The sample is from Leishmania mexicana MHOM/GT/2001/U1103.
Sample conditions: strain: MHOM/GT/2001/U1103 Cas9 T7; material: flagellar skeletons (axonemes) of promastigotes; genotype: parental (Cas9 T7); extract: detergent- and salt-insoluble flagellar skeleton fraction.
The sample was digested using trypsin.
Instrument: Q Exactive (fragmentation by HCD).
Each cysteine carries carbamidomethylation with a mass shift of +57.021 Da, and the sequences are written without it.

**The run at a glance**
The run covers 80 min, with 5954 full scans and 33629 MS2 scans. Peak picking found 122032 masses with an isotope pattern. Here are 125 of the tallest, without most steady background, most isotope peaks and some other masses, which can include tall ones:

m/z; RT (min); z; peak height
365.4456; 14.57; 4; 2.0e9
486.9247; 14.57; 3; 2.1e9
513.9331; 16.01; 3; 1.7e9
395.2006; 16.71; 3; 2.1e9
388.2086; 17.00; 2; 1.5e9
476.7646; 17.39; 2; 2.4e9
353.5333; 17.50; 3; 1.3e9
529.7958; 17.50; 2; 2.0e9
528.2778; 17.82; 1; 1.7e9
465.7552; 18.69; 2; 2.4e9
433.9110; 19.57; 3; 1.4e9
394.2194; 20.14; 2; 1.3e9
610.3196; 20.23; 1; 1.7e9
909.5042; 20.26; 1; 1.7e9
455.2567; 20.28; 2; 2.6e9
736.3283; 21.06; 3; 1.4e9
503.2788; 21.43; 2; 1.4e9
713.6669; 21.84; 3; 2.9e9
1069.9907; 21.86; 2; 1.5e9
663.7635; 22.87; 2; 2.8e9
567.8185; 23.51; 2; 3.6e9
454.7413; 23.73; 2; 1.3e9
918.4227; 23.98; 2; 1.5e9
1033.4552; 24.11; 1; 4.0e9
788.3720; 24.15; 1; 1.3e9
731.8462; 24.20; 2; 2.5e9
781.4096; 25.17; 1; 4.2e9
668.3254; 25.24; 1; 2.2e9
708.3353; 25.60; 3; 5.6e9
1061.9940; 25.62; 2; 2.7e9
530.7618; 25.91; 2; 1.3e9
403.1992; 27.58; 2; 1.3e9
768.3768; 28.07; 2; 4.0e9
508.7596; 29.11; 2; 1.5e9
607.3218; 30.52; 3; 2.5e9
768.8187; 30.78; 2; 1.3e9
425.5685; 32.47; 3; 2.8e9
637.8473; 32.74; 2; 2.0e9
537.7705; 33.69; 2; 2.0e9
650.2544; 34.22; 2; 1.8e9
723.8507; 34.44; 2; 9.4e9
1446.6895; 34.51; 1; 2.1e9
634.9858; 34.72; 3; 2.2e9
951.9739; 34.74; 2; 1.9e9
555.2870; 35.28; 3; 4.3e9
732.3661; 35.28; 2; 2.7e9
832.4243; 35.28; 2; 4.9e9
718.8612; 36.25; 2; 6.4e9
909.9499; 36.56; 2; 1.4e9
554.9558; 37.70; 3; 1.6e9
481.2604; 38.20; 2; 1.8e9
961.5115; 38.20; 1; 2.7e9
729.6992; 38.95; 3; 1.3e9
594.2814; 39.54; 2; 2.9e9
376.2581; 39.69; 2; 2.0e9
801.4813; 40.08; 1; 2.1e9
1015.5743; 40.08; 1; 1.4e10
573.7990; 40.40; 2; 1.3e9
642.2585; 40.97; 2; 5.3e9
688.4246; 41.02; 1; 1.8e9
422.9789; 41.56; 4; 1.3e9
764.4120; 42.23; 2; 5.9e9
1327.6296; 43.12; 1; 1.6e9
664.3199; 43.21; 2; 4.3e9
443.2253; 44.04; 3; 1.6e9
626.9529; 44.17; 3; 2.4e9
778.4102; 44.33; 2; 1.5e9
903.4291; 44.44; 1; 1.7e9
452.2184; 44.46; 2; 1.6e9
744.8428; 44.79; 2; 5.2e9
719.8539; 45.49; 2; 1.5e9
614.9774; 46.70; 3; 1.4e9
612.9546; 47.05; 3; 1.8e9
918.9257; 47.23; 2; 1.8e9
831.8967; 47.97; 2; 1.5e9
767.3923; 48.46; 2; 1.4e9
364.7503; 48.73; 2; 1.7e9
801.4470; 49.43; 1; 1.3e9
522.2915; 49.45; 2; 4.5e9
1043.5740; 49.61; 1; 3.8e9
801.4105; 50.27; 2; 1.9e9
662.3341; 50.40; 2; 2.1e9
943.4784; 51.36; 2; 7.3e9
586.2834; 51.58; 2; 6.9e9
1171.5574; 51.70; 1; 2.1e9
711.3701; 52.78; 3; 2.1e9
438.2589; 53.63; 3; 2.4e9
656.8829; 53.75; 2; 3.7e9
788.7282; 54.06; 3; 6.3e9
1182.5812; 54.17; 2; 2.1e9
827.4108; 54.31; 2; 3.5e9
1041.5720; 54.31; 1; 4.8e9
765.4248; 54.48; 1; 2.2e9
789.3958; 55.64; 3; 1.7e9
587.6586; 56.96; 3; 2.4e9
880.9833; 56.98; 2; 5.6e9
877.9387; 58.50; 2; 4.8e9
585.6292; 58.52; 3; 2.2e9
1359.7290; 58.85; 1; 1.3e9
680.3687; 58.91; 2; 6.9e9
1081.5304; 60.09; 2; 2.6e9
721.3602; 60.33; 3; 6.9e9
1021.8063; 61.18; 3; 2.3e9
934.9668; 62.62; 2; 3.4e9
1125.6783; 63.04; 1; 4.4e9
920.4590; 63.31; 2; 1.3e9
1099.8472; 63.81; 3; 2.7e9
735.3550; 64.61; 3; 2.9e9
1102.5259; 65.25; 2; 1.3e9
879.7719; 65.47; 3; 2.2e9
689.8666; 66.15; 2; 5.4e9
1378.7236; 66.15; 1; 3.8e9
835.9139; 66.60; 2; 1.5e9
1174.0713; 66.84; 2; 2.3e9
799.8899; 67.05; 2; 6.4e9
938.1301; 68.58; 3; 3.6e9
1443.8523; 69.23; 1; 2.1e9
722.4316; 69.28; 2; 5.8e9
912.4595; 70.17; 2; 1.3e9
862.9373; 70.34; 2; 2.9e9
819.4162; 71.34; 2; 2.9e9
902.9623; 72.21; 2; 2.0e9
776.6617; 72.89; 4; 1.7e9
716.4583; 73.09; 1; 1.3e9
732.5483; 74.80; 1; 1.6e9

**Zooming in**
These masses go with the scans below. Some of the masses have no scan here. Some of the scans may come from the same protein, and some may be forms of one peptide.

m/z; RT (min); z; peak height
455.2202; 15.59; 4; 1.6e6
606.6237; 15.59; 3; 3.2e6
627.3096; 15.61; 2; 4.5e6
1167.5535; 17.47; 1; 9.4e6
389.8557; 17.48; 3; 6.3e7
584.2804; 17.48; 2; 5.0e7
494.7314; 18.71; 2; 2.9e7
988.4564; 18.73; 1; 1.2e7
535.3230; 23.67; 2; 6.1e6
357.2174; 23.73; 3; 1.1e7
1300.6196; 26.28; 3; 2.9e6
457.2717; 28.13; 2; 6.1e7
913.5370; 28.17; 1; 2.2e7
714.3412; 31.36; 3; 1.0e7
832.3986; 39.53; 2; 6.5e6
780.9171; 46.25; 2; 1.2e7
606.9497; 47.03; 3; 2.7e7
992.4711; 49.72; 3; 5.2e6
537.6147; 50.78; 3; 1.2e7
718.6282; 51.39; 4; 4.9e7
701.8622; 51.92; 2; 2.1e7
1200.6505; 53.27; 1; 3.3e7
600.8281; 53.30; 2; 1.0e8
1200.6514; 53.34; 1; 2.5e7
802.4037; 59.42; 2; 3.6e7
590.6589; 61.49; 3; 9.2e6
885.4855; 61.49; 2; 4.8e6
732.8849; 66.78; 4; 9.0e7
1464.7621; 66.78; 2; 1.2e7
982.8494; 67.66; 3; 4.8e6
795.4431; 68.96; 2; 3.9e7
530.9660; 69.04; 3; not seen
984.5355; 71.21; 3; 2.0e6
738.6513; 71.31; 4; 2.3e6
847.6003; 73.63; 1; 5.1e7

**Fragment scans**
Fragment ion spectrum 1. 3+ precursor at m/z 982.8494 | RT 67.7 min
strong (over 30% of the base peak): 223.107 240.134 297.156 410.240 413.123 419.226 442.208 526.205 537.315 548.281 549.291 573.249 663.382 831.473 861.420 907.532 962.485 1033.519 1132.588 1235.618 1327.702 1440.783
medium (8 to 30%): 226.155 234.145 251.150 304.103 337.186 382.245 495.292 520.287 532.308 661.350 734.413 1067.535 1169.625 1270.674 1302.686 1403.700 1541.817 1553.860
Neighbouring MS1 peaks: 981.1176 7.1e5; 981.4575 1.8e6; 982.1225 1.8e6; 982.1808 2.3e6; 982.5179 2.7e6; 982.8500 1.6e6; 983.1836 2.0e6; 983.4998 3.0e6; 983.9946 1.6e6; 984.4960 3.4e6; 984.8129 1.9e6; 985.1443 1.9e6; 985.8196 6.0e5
Interpreted peaks:
y2	234.145
internal APA	240.134
internal PAAG	297.156
internal APAP	337.186
internal PAAGL	410.240
y4	419.226
internal PSWA	442.208
internal PKPTA	495.292
y5	532.308
b5	573.249
y6	661.350
y8	861.420
y9	962.485
y10	1033.519
b10	1067.535
y11	1132.588
b12	1235.618
y13	1302.686
b14	1403.700
y16	1541.817
Proposed peptides:
1) MPSWAPKPTAPAPAPAAGLVATAEEIGQSK picked at isotope +2 (confidence 90%)
Protein: Uncharacterized protein (LMXM_15_0250, E9AQ26)

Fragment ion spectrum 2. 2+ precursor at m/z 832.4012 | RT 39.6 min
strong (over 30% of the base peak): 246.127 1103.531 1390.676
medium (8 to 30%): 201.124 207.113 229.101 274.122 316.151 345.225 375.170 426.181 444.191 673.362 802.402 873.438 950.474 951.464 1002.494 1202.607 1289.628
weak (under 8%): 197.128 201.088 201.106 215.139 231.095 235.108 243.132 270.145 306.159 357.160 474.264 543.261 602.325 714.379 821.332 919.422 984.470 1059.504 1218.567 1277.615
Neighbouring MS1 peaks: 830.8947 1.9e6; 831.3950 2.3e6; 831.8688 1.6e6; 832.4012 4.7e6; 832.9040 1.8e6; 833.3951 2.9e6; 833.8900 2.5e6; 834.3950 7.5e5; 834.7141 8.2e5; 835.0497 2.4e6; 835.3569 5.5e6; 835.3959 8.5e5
Interpreted peaks:
internal IT-H2O	197.128
internal EA	201.088
internal VT	201.124
internal IT	215.139
internal TE	231.095
a2	246.127
b2	274.122
y3	345.225
b3-H2O	357.160
b3	375.170
b4-H2O	444.191
y4	474.264
b5-H2O	543.261
y5	602.325
y6	673.362
y7	802.402
y8	873.438
y9-H2O	984.470
y9	1002.494
y10	1103.531
y11	1202.607
y12	1289.628
y13	1390.676
Proposed peptides:
1) CITSVTEAEAQEAVR (confidence 99%)
Protein: Uncharacterized protein (LMXM_15_0250, E9AQ26)

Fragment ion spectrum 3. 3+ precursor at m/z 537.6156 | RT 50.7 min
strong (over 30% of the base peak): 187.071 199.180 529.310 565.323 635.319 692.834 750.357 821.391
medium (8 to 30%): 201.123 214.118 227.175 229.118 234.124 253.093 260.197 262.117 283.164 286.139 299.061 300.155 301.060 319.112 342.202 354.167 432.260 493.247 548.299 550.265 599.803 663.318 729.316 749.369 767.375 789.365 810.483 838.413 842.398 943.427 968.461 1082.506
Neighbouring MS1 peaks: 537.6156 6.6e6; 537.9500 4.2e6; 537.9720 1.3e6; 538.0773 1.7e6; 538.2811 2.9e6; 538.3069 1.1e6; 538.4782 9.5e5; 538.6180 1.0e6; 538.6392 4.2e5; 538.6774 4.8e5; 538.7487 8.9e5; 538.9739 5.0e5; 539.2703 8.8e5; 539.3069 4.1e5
Interpreted peaks:
internal DA	187.071
a2	199.180
internal LD-CO	201.123
internal VN	214.118
b2	227.175
internal LD	229.118
internal NF-CO	234.124
internal NF	262.117
y4++	283.164
internal DAV	286.139
internal LDA	300.155
b3	342.202
y8++	493.247
y4-NH3	548.299
y9++	550.265
y4	565.323
y10++	599.803
y11++	635.319
y5-NH3	663.318
y12++	692.834
y13++	749.369
y6-NH3	750.357
y6	767.375
y7-NH3	821.391
y7	838.413
y8-NH3	968.461
y9-NH3	1082.506
Proposed peptides:
1) LLDAVNFASDAYRR (confidence 99%)
Protein: Uncharacterized protein (LMXM_27_1895, E9AZ92)

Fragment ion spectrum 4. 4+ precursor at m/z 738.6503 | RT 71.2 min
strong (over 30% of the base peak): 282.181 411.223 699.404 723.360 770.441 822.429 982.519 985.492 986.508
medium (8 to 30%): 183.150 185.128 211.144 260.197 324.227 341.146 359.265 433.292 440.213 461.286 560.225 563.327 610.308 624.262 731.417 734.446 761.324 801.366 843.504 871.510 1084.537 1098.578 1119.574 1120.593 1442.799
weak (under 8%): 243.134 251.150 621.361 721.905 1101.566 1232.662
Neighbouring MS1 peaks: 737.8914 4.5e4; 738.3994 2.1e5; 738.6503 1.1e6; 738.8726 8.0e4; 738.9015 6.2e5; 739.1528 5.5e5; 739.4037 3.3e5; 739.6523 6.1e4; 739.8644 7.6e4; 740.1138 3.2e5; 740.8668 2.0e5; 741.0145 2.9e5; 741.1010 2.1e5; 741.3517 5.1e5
Interpreted peaks:
internal LP-CO	183.150
b2	185.128
internal LP	211.144
internal LE	243.134
internal LH	251.150
y2	260.197
internal LPA	282.181
internal PLL	324.227
internal PQD	341.146
y3	359.265
internal PALE	411.223
internal PQDV	440.213
internal PLLH	461.286
internal HCVY	560.225
b5	563.327
internal PALEPL	621.361
internal PDAPQD	624.262
y6	699.404
y13++	721.905
b6	723.360
y7	770.441
b7	822.429
y9	982.519
b8	985.492
b9	1098.578
y10-H2O	1101.566
y10	1119.574
y11	1232.662
y13	1442.799
Proposed peptides:
1) AIIQHCVYLPALEPLLHPDAPQDVLK picked at isotope +1 (confidence 99%)
Protein: Sperm-associated antigen 6 (LMXM_20_1400, E9AUS9)

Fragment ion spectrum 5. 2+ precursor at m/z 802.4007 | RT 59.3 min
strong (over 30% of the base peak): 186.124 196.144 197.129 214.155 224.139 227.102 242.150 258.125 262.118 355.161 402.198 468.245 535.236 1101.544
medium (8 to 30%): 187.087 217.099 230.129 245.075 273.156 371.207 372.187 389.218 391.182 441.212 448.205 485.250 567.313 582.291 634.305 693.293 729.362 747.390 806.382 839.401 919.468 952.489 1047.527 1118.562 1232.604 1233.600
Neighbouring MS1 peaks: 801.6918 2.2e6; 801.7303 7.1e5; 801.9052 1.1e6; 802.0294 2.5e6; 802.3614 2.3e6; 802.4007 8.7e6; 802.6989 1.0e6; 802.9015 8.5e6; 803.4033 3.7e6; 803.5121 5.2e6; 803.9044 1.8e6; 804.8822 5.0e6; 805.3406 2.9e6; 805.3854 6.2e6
Interpreted peaks: -
Proposed peptides: unassigned

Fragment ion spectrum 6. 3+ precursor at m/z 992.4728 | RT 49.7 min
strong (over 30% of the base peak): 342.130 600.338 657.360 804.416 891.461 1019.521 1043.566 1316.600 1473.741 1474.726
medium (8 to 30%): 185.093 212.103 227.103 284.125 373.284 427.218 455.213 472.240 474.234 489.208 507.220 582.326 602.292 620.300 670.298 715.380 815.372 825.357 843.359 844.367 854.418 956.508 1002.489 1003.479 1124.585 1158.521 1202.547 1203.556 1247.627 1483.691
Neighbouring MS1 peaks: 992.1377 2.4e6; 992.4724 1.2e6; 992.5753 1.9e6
Interpreted peaks:
internal PS	185.093
internal NP	212.103
internal PE	227.103
internal GPE	284.125
internal PED	342.130
internal PEDI	455.213
internal PVYN	474.234
y6-H2O	582.326
y6	600.338
y7	657.360
y8	804.416
a8	815.372
b8-H2O	825.357
b8	843.359
b8 isotope	844.367
y9	891.461
y10-NH3	1002.489
y10	1019.521
b11	1202.547
b11 isotope	1203.556
y12	1247.627
b12	1316.600
y14	1473.741
Proposed peptides:
1) SAGPEYTHPVYNPSPEDIQSFGPPSTAK picked at isotope +2 (confidence 90%)
Protein: Uncharacterized protein (LMXM_15_0250, E9AQ26)

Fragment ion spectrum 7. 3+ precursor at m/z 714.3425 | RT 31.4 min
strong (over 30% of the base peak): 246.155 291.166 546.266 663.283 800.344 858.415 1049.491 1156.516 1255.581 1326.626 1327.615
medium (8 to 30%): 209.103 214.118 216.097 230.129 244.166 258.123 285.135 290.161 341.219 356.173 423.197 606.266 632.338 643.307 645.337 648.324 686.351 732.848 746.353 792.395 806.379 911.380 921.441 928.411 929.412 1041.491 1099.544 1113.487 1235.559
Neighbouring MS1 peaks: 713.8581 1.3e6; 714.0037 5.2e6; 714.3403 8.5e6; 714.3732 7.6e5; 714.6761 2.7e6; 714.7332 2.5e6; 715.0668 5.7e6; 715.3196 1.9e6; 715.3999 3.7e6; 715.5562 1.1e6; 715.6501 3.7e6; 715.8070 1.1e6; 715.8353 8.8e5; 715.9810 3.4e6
Interpreted peaks:
internal HA	209.103
b3	214.118
internal SQ	216.097
y2	246.155
internal FH	285.135
internal FHA	356.173
internal HAVD	423.197
y5	606.266
y6	663.283
y7	800.344
y8-NH3	911.380
y8	928.411
y8 isotope	929.412
y9	1041.491
y10	1156.516
y11	1255.581
y12	1326.626
Proposed peptides:
1) AAATSQFHAVDLQHGCAEAR picked at isotope +1 (confidence 99%)
Protein: Uncharacterized protein (LMXM_15_0250, E9AQ26)

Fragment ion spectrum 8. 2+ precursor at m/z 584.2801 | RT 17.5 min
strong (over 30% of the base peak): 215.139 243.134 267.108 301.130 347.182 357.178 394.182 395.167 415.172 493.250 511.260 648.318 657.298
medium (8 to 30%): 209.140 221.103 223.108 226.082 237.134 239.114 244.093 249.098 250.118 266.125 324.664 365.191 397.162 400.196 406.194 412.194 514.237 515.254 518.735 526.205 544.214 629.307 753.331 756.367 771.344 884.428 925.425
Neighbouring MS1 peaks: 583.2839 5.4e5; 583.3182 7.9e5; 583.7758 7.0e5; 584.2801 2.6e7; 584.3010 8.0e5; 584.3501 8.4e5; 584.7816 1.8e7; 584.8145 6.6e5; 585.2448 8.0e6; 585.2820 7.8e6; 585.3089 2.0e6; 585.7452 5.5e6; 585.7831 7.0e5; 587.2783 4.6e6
Interpreted peaks:
internal HV-CO	209.140
a2	215.139
internal EN-H2O	226.082
internal HV	237.134
b2	243.134
internal EN	244.093
y2-H2O	266.125
y2-NH3	267.108
internal YH	301.130
y5++	324.664
b3	357.178
internal HVQ	365.191
y3-H2O	394.182
y3-NH3	395.167
internal YHV	400.196
y6++	406.194
y3	412.194
internal NYH	415.172
y4-H2O	493.250
y4	511.260
internal NYHV	514.237
y8-H2O++	518.735
internal ENYH	544.214
a5	629.307
y5	648.318
b5	657.298
b6	756.367
b7	884.428
y7	925.425
Proposed peptides:
1) IENYHVQQH (confidence 99%)
Protein: Sperm-associated antigen 6 (LMXM_20_1400, E9AUS9)

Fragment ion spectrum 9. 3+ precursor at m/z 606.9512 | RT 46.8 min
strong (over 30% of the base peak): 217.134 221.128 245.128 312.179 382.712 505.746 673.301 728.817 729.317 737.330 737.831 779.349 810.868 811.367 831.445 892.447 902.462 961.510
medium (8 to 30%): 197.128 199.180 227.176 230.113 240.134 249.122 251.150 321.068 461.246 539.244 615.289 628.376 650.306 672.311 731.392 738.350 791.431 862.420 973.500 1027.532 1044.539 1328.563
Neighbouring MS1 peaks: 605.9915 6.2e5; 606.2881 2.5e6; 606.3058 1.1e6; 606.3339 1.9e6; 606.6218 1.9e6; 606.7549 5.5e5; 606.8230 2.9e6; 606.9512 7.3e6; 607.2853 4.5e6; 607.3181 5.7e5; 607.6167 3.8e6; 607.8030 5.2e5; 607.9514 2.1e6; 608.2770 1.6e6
Interpreted peaks:
b2	197.128
y6++	382.712
y4	461.246
y8++	505.746
y11++	673.301
y12-NH3++	728.817
y12-NH3++ isotope	729.317
y12++	737.330
y12++ isotope	737.831
y13++	810.868
y13++ isotope	811.367
y7-NH3	862.420
y11-NH3	1328.563
Proposed peptides:
1) VPFQGYDMDRFSAQR picked at isotope +2 (confidence 85%)
Protein: Uncharacterized protein (LMXM_27_1895, E9AZ92)

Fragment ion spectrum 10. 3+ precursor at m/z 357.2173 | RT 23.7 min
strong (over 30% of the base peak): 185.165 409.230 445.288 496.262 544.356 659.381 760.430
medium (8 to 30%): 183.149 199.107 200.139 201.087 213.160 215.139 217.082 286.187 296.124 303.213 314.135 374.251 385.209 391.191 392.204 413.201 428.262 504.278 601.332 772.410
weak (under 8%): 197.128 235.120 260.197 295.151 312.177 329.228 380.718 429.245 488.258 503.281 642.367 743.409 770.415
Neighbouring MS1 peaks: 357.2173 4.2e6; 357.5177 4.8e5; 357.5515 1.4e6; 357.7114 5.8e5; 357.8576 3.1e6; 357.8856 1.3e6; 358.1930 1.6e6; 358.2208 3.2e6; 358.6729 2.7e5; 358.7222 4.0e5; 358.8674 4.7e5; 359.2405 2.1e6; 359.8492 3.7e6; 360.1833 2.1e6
Interpreted peaks:
a2	185.165
internal PT	199.107
internal AK	200.139
b2	213.160
internal TD	217.082
y2-NH3	286.187
internal PTD-H2O	296.124
y2	303.213
internal PTD	314.135
y3	374.251
y7++	380.718
internal PTDV	413.201
y4-NH3	428.262
y8++	429.245
y4	445.288
y5	544.356
y6	659.381
y7-NH3	743.409
y7	760.430
Proposed peptides:
1) VLPTDVAAKR (confidence 99%)
Protein: Sperm-associated antigen 6 (LMXM_20_1400, E9AUS9)

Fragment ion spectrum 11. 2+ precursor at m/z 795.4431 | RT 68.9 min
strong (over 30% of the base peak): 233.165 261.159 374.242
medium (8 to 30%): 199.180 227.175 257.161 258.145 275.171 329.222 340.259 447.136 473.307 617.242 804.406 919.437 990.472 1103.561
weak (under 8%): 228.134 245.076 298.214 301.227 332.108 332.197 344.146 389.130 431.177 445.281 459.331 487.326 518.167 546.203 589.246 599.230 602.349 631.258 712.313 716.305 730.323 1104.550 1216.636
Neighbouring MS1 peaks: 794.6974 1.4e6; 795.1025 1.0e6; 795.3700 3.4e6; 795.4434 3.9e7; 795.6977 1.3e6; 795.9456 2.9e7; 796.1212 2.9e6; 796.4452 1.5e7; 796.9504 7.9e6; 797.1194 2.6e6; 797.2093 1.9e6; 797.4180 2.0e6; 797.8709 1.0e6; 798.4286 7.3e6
Interpreted peaks:
internal LL-CO	199.180
internal LL	227.175
internal VQ	228.134
a2	233.165
internal DE	245.076
y2-H2O	257.161
y2-NH3	258.145
b2	261.159
y2	275.171
internal LLA	298.214
internal SDE	332.108
internal LLL	340.259
internal DEV	344.146
b3	374.242
internal ADSD	389.130
internal SDEV	431.177
internal DSDE	447.136
a4	459.331
y4	473.307
b4	487.326
y5	602.349
y7	804.406
y8	919.437
y9	990.472
y10	1103.561
b11	1216.636
Proposed peptides:
1) IFLLLADSDEVVQK (confidence 99%)
Protein: Sperm-associated antigen 6 (LMXM_20_1400, E9AUS9)

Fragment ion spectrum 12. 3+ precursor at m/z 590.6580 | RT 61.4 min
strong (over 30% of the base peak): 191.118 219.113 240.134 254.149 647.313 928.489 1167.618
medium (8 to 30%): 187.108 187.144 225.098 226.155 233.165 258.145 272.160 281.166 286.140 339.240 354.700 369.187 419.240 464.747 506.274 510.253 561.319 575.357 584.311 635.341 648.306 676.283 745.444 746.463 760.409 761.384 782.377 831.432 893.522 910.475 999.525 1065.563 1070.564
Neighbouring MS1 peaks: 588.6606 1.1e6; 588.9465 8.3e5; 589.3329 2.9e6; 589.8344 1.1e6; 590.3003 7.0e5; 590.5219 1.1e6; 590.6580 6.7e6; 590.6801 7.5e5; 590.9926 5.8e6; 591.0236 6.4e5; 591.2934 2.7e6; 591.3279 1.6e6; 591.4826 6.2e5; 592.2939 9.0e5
Interpreted peaks:
a2	191.118
b2	219.113
internal HS	225.098
internal PAA	240.134
internal LGT-H2O	254.149
y2-H2O	258.145
internal LGT	272.160
internal PALH	419.240
y8++	464.747
internal PALHS	506.274
y4	510.253
y11++	584.311
y5	647.313
y7	831.432
y8-H2O	910.475
y8	928.489
y9	999.525
y10	1070.564
y11	1167.618
Proposed peptides:
1) AFLGTLPAAPALHSFEK (confidence 99%)
Protein: Uncharacterized protein (LMXM_15_0250, E9AQ26)

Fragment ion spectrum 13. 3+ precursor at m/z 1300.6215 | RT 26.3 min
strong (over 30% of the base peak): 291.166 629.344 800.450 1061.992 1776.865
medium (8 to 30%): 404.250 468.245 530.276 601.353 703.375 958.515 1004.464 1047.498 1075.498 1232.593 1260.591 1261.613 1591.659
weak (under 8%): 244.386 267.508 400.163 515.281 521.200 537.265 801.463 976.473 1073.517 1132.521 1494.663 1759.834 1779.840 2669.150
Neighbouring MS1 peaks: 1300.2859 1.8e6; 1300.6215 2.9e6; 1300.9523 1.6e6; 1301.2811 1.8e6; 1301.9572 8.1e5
Interpreted peaks: -
Proposed peptides: no peptide assigned

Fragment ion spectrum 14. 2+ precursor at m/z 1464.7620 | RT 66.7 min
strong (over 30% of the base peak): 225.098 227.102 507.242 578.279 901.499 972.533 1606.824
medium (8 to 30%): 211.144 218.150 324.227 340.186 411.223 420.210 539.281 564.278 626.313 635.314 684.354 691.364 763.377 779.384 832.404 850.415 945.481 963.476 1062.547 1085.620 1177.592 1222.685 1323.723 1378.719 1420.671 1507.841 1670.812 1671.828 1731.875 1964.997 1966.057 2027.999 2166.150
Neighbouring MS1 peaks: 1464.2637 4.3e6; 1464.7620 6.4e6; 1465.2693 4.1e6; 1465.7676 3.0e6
Interpreted peaks:
internal PL	211.144
y2	218.150
b2	225.098
internal PE	227.102
internal PLI	324.227
internal PEL	340.186
internal PELA	411.223
y4	420.210
y5	507.242
internal PELAQ	539.281
b5	564.278
y6	578.279
internal PELAQS	626.313
b6	635.314
y7	691.364
b7	763.377
b8-H2O	832.404
b8	850.415
y9	901.499
b9-H2O	945.481
b9	963.476
y10	972.533
b10	1062.547
y11	1085.620
b11	1177.592
y12	1222.685
y13	1323.723
b13	1420.671
y15	1507.841
Proposed peptides:
1) HSPELAQSIVDQDAITHLAPLIASSDAK picked at isotope +1 (confidence 98%)
Protein: Sperm-associated antigen 6 (LMXM_20_1400, E9AUS9)

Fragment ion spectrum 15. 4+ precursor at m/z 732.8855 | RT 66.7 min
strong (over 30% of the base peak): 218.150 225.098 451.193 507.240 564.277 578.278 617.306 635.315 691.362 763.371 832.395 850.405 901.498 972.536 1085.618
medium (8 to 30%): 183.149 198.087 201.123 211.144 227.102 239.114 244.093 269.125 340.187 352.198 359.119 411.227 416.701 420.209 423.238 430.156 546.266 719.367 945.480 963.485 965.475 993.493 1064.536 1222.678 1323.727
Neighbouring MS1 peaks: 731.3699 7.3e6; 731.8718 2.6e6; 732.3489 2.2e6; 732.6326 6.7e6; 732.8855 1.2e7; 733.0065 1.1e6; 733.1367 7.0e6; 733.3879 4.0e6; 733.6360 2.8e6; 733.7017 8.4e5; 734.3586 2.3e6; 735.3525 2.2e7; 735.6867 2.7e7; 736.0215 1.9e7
Interpreted peaks:
internal PL-CO	183.149
y2-NH3	201.123
internal PL	211.144
y2	218.150
b2	225.098
internal PE	227.102
internal TH	239.114
internal DQ	244.093
internal PEL	340.187
internal ITH	352.198
internal DQD	359.119
b8-H2O++	416.701
y4	420.209
internal AITH	423.238
internal DQDA	430.156
b4	451.193
y5	507.240
b5-H2O	546.266
b5	564.277
y6	578.278
b6-H2O	617.306
b6	635.315
y7	691.362
b7	763.371
b8-H2O	832.395
b8	850.405
y9	901.498
b9-H2O	945.480
b9	963.485
y10	972.536
y11	1085.618
y12	1222.678
y13	1323.727
Proposed peptides:
1) HSPELAQSIVDQDAITHLAPLIASSDAK picked at isotope +1 (confidence 98%)
Protein: Sperm-associated antigen 6 (LMXM_20_1400, E9AUS9)

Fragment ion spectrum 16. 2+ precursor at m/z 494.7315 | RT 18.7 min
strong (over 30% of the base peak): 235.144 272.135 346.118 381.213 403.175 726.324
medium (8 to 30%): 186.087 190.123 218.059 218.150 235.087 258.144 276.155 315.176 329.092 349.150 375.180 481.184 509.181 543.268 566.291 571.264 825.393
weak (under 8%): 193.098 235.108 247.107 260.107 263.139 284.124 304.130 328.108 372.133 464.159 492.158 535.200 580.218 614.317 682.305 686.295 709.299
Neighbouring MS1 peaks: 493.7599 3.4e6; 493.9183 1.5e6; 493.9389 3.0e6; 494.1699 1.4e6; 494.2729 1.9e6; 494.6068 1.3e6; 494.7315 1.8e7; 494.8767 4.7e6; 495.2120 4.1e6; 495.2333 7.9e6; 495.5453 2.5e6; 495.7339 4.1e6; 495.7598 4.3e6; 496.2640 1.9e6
Interpreted peaks:
y2	218.150
a2	235.144
b2	263.139
internal CGQ	346.118
internal GQY	349.150
y3	381.213
internal CGQY	509.181
y5	566.291
y6-NH3	709.299
y6	726.324
y7	825.393
Proposed peptides:
1) YVCGQYAK (confidence 99%)
Protein: Sperm-associated antigen 6 (LMXM_20_1400, E9AUS9)
Another precursor seems to contribute: RDMPADDGEGYEK, 3+, precursor 494.88. Ions: b2 272.135, y2 276.155, b3 403.175, b5 571.264, y6 682.305, b6 686.295

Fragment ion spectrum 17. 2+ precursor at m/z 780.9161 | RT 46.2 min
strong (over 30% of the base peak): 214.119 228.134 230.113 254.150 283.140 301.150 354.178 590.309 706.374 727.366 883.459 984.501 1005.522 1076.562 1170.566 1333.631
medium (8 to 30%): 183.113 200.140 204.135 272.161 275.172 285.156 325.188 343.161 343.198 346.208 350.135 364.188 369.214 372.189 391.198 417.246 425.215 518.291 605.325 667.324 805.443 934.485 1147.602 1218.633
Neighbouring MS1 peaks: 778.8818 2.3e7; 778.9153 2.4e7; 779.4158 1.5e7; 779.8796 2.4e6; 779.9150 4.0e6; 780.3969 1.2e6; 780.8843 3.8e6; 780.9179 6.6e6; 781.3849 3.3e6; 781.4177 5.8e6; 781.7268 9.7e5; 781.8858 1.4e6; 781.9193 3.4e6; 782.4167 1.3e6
Interpreted peaks:
b2-H2O	183.113
y2	204.135
internal AAA	214.119
internal SAA	230.113
b3-H2O	254.150
b3	272.161
y3	275.172
internal AAAA	285.156
internal SAAA	301.150
b4-H2O	325.188
internal AAAE	343.161
b4	343.198
y4	346.208
y5	417.246
y6	518.291
y7	605.325
y8	706.374
y9	805.443
y10	934.485
y11	1005.522
y12	1076.562
y13	1147.602
y14	1218.633
Proposed peptides:
1) LSAAAAAAEVTSTAAAGK (confidence 99%)
Protein: Uncharacterized protein (LMXM_15_0250, E9AQ26)

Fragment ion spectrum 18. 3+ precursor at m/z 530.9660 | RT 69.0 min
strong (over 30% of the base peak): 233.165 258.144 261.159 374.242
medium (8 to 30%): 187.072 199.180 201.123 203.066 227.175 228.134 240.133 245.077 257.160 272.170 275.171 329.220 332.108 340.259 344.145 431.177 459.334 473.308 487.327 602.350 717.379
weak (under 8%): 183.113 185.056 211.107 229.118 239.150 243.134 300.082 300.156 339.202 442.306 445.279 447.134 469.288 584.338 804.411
Interpreted peaks:
internal DS-H2O	185.056
internal AD	187.072
internal LL-CO	199.180
internal EV-CO	201.123
internal DS	203.066
internal EV-H2O	211.107
internal LL	227.175
internal VQ	228.134
internal EV	229.118
a2	233.165
internal DE	245.077
y2-H2O	257.160
y2-NH3	258.144
b2	261.159
y2	275.171
internal LAD	300.156
internal SDE	332.108
internal LLL	340.259
internal DEV	344.145
b3	374.242
internal SDEV	431.177
internal DSDE	447.134
a4	459.334
y4	473.308
b4	487.327
y5-H2O	584.338
y5	602.350
y6	717.379
y7	804.411
Proposed peptides:
1) IFLLLADSDEVVQK picked at isotope +1 (confidence 99%)
Protein: Sperm-associated antigen 6 (LMXM_20_1400, E9AUS9)

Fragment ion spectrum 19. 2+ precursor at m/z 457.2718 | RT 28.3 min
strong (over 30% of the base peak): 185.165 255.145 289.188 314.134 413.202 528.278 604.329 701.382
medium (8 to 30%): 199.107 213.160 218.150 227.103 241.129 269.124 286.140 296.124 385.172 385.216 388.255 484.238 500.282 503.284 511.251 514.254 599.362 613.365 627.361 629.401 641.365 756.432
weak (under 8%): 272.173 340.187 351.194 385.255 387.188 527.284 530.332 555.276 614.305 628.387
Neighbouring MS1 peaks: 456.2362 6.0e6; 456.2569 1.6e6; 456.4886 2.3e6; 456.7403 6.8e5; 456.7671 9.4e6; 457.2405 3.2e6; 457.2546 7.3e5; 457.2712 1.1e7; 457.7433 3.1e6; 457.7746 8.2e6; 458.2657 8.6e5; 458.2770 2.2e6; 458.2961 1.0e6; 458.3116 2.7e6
Against scan 10, this peptide measures about 156.10 Da lighter. The peaks in common include that scan's b2. Moved by the same mass: scan 10's y3 to 218.150 (y2 here), y4 to 289.188 (y3 here), y5 to 388.255 (y4 here), y6 to 503.284 (y5 here), y7 to 604.329 (y6 here).
Interpreted peaks:
a2	185.165
b2	213.160
y2	218.150
internal DVA	286.140
y3	289.188
internal PTD-H2O	296.124
internal PTD	314.134
y7++	351.194
internal TDVA	387.188
y4	388.255
internal PTDV	413.202
internal PTDVA	484.238
y5	503.284
internal PTDVAA	555.276
y6	604.329
y7	701.382
Proposed peptides:
1) VLPTDVAAK (confidence 99%)
Protein: Sperm-associated antigen 6 (LMXM_20_1400, E9AUS9)

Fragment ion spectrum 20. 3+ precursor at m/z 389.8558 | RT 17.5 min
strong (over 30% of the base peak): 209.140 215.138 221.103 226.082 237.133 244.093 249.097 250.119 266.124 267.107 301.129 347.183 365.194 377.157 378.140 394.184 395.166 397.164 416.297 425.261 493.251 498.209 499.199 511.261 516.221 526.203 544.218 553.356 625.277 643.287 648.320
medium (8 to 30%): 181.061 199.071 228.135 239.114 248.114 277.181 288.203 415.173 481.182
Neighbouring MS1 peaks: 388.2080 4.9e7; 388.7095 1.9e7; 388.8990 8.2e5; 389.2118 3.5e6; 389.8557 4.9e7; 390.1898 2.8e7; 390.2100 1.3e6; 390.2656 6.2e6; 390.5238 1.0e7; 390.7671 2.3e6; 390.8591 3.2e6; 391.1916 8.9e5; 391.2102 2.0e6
Interpreted peaks:
a2	215.138
y2-H2O	266.124
y2-NH3	267.107
y3-H2O	394.184
y3-NH3	395.166
y4-H2O	493.251
y4	511.261
y5	648.320
Proposed peptides:
1) IENYHVQQH (confidence 90%)
Protein: Sperm-associated antigen 6 (LMXM_20_1400, E9AUS9)

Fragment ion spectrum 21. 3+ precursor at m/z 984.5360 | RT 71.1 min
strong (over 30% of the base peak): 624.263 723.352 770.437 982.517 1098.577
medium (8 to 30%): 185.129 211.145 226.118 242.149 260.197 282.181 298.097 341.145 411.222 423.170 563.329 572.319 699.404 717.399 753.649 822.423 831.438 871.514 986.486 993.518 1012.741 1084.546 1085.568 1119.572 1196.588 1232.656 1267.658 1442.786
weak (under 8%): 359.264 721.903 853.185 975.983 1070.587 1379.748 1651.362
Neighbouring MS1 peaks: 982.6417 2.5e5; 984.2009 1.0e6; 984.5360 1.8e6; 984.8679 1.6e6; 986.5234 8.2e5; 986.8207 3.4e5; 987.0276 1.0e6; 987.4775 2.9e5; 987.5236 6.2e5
Interpreted peaks:
b2	185.129
internal LP	211.145
internal PQ	226.118
internal IQ	242.149
y2	260.197
internal LPA	282.181
internal HC	298.097
internal PQD	341.145
y3	359.264
internal PALE	411.222
internal CVY	423.170
b5	563.329
internal PDAPQD	624.263
y6	699.404
y13++	721.903
b6	723.352
y7	770.437
b7	822.423
y9	982.517
b9	1098.577
y10	1119.572
y11	1232.656
b12	1379.748
y13	1442.786
Proposed peptides:
1) AIIQHCVYLPALEPLLHPDAPQDVLK picked at isotope +1 (confidence 99%)
Protein: Sperm-associated antigen 6 (LMXM_20_1400, E9AUS9)

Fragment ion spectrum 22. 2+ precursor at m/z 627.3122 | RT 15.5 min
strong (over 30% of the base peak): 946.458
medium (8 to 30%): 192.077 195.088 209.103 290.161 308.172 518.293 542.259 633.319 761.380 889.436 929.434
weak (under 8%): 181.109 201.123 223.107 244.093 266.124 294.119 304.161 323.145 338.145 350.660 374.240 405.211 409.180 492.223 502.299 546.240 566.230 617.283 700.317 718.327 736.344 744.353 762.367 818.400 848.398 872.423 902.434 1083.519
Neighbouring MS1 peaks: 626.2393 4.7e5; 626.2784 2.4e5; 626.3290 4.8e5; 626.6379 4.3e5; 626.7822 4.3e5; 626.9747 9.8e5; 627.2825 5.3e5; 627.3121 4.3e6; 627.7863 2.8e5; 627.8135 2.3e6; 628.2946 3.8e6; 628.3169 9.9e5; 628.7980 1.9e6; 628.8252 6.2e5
Interpreted peaks:
internal AH-CO	181.109
internal HG	195.088
internal AH	209.103
internal QD	244.093
internal AHG	266.124
b3-H2O	290.161
y2	304.161
b3	308.172
internal HGQ	323.145
y3	405.211
y4	518.293
y9++	542.259
y5	633.319
b7-H2O	718.327
b7	736.344
y6-NH3	744.353
y6	761.380
y7	889.436
y8-NH3	929.434
y8	946.458
y9	1083.519
Proposed peptides:
1) VAHGQQDLTER (confidence 90%)
Protein: Uncharacterized protein (LMXM_27_1895, E9AZ92)

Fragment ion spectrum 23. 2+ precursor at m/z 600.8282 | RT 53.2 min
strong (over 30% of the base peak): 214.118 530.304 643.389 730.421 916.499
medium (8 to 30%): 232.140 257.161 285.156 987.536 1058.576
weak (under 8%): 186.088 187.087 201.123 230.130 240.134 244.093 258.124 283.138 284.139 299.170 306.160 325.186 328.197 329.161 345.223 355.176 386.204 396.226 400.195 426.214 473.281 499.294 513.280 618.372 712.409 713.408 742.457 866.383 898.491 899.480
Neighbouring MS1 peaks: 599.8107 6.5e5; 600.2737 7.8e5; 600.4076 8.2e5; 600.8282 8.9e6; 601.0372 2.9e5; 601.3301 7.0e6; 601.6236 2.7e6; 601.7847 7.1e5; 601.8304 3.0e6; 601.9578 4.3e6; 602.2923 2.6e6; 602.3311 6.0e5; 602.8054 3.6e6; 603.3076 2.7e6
Interpreted peaks:
internal GQ	186.088
internal SL	201.123
b3	214.118
internal AW-CO	230.130
y2	232.140
a4	257.161
internal AW	258.124
b4	285.156
internal LGQ	299.170
y3-NH3	328.197
internal AAW	329.161
y3	345.223
internal SLGQ	386.204
internal AAAW	400.195
y4	473.281
y5-NH3	513.280
y5	530.304
y6	643.389
y7-H2O	712.409
y7	730.421
y8-H2O	898.491
y8-NH3	899.480
y8	916.499
y9	987.536
y10	1058.576
Proposed peptides:
1) AAAAWSLGQLGR (confidence 99%)
Protein: Sperm-associated antigen 6 (LMXM_20_1400, E9AUS9)

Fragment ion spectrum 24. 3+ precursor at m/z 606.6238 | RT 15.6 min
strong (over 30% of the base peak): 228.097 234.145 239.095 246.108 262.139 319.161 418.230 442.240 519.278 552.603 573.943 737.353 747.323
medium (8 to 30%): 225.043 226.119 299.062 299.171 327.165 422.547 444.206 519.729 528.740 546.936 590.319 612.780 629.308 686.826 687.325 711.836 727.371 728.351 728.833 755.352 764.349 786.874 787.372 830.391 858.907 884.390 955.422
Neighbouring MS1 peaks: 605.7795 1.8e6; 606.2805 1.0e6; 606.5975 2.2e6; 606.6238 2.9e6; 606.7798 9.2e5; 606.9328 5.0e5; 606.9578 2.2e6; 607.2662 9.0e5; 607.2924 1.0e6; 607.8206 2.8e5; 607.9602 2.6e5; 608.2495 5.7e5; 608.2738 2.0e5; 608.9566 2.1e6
Interpreted peaks:
b3-H2O	228.097
b3	246.108
y2	262.139
y3	319.161
b4-H2O	327.165
y4	418.230
b9-H2O++	444.206
y5	519.278
y6	590.319
y12++	629.308
y13++	686.826
y7	727.371
y14-H2O++	728.351
y14-NH3++	728.833
y14++	737.353
y15++	786.874
y15++ isotope	787.372
y16++	830.391
y17++	858.907
Proposed peptides:
1) TGSVTDTSRADHATVGDK (confidence 99%)
Protein: Uncharacterized protein (LMXM_15_0250, E9AQ26)

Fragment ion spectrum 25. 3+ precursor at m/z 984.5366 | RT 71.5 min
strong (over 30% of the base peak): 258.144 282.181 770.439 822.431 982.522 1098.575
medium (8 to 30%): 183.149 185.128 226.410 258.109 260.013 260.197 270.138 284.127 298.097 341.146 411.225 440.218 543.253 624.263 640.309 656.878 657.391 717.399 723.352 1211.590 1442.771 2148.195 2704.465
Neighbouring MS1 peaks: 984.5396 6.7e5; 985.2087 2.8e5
Interpreted peaks:
b2	185.128
y2	260.197
internal LPA	282.181
internal HC	298.097
internal PQD	341.146
internal PALE	411.225
internal PDAPQD	624.263
b6	723.352
y7	770.439
b7	822.431
y9	982.522
b9	1098.575
Proposed peptides:
1) AIIQHCVYLPALEPLLHPDAPQDVLK picked at isotope +1 (confidence 90%)
Protein: Sperm-associated antigen 6 (LMXM_20_1400, E9AUS9)

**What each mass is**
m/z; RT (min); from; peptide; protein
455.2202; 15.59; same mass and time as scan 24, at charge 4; TGSVTDTSRADHATVGDK; Uncharacterized protein (E9AQ26)
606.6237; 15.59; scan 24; TGSVTDTSRADHATVGDK; Uncharacterized protein (E9AQ26)
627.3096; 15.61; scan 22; VAHGQQDLTER; Uncharacterized protein (E9AZ92)
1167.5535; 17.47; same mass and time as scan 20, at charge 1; IENYHVQQH; Sperm-associated antigen 6 (E9AUS9)
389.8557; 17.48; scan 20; IENYHVQQH; Sperm-associated antigen 6 (E9AUS9)
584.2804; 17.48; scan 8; IENYHVQQH; Sperm-associated antigen 6 (E9AUS9)
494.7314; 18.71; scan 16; YVCGQYAK; Sperm-associated antigen 6 (E9AUS9)
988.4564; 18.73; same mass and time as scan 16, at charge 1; YVCGQYAK; Sperm-associated antigen 6 (E9AUS9)
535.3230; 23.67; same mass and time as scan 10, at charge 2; VLPTDVAAKR; Sperm-associated antigen 6 (E9AUS9)
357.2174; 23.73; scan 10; VLPTDVAAKR; Sperm-associated antigen 6 (E9AUS9)
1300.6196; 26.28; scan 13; unassigned; -
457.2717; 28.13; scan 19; VLPTDVAAK; Sperm-associated antigen 6 (E9AUS9)
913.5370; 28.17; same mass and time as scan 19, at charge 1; VLPTDVAAK; Sperm-associated antigen 6 (E9AUS9)
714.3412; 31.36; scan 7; AAATSQFHAVDLQHGCAEAR picked at isotope +1; Uncharacterized protein (E9AQ26)
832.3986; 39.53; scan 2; CITSVTEAEAQEAVR; Uncharacterized protein (E9AQ26)
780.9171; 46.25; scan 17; LSAAAAAAEVTSTAAAGK; Uncharacterized protein (E9AQ26)
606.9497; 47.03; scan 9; VPFQGYDMDRFSAQR picked at isotope +2; Uncharacterized protein (E9AZ92)
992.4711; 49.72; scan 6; SAGPEYTHPVYNPSPEDIQSFGPPSTAK picked at isotope +2; Uncharacterized protein (E9AQ26)
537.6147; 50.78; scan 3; LLDAVNFASDAYRR; Uncharacterized protein (E9AZ92)
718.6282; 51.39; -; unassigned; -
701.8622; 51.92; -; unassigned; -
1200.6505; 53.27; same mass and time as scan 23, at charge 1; AAAAWSLGQLGR; Sperm-associated antigen 6 (E9AUS9)
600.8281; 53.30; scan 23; AAAAWSLGQLGR; Sperm-associated antigen 6 (E9AUS9)
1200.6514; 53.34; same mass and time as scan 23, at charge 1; AAAAWSLGQLGR; Sperm-associated antigen 6 (E9AUS9)
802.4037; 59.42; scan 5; unassigned; -
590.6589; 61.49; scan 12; AFLGTLPAAPALHSFEK; Uncharacterized protein (E9AQ26)
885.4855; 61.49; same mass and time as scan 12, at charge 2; AFLGTLPAAPALHSFEK; Uncharacterized protein (E9AQ26)
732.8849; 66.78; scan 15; HSPELAQSIVDQDAITHLAPLIASSDAK picked at isotope +1; Sperm-associated antigen 6 (E9AUS9)
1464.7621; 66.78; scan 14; HSPELAQSIVDQDAITHLAPLIASSDAK picked at isotope +1; Sperm-associated antigen 6 (E9AUS9)
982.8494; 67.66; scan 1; MPSWAPKPTAPAPAPAAGLVATAEEIGQSK picked at isotope +2; Uncharacterized protein (E9AQ26)
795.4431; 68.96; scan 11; IFLLLADSDEVVQK; Sperm-associated antigen 6 (E9AUS9)
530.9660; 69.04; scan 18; IFLLLADSDEVVQK picked at isotope +1; Sperm-associated antigen 6 (E9AUS9)
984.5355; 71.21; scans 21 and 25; AIIQHCVYLPALEPLLHPDAPQDVLK picked at isotope +1; Sperm-associated antigen 6 (E9AUS9)
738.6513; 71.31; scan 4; AIIQHCVYLPALEPLLHPDAPQDVLK picked at isotope +1; Sperm-associated antigen 6 (E9AUS9)
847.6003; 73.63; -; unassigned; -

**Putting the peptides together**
- Scans 1, 2, 6, 7, 12, 17 and 24: 7 peptides of Uncharacterized protein (LMXM_15_0250, E9AQ26). These scans cover residues 99-116, 301-315, 594-623, 799-826, 1023-1042, 1100-1116 and 1603-1620 of its 1931 residues.
- Scans 3, 9 and 22: 3 peptides of Uncharacterized protein (LMXM_27_1895, E9AZ92). These scans cover residues 246-260, 374-387 and 423-433 of its 1177 residues.
- Scans 4, 8, 10, 11, 14, 15, 16, 18, 19, 20, 21, 23 and 25: 8 peptides of Sperm-associated antigen 6 (LMXM_20_1400, E9AUS9). These scans cover residues 197-224, 256-269, 354-365, 406-449 and 502-510 of its 510 residues.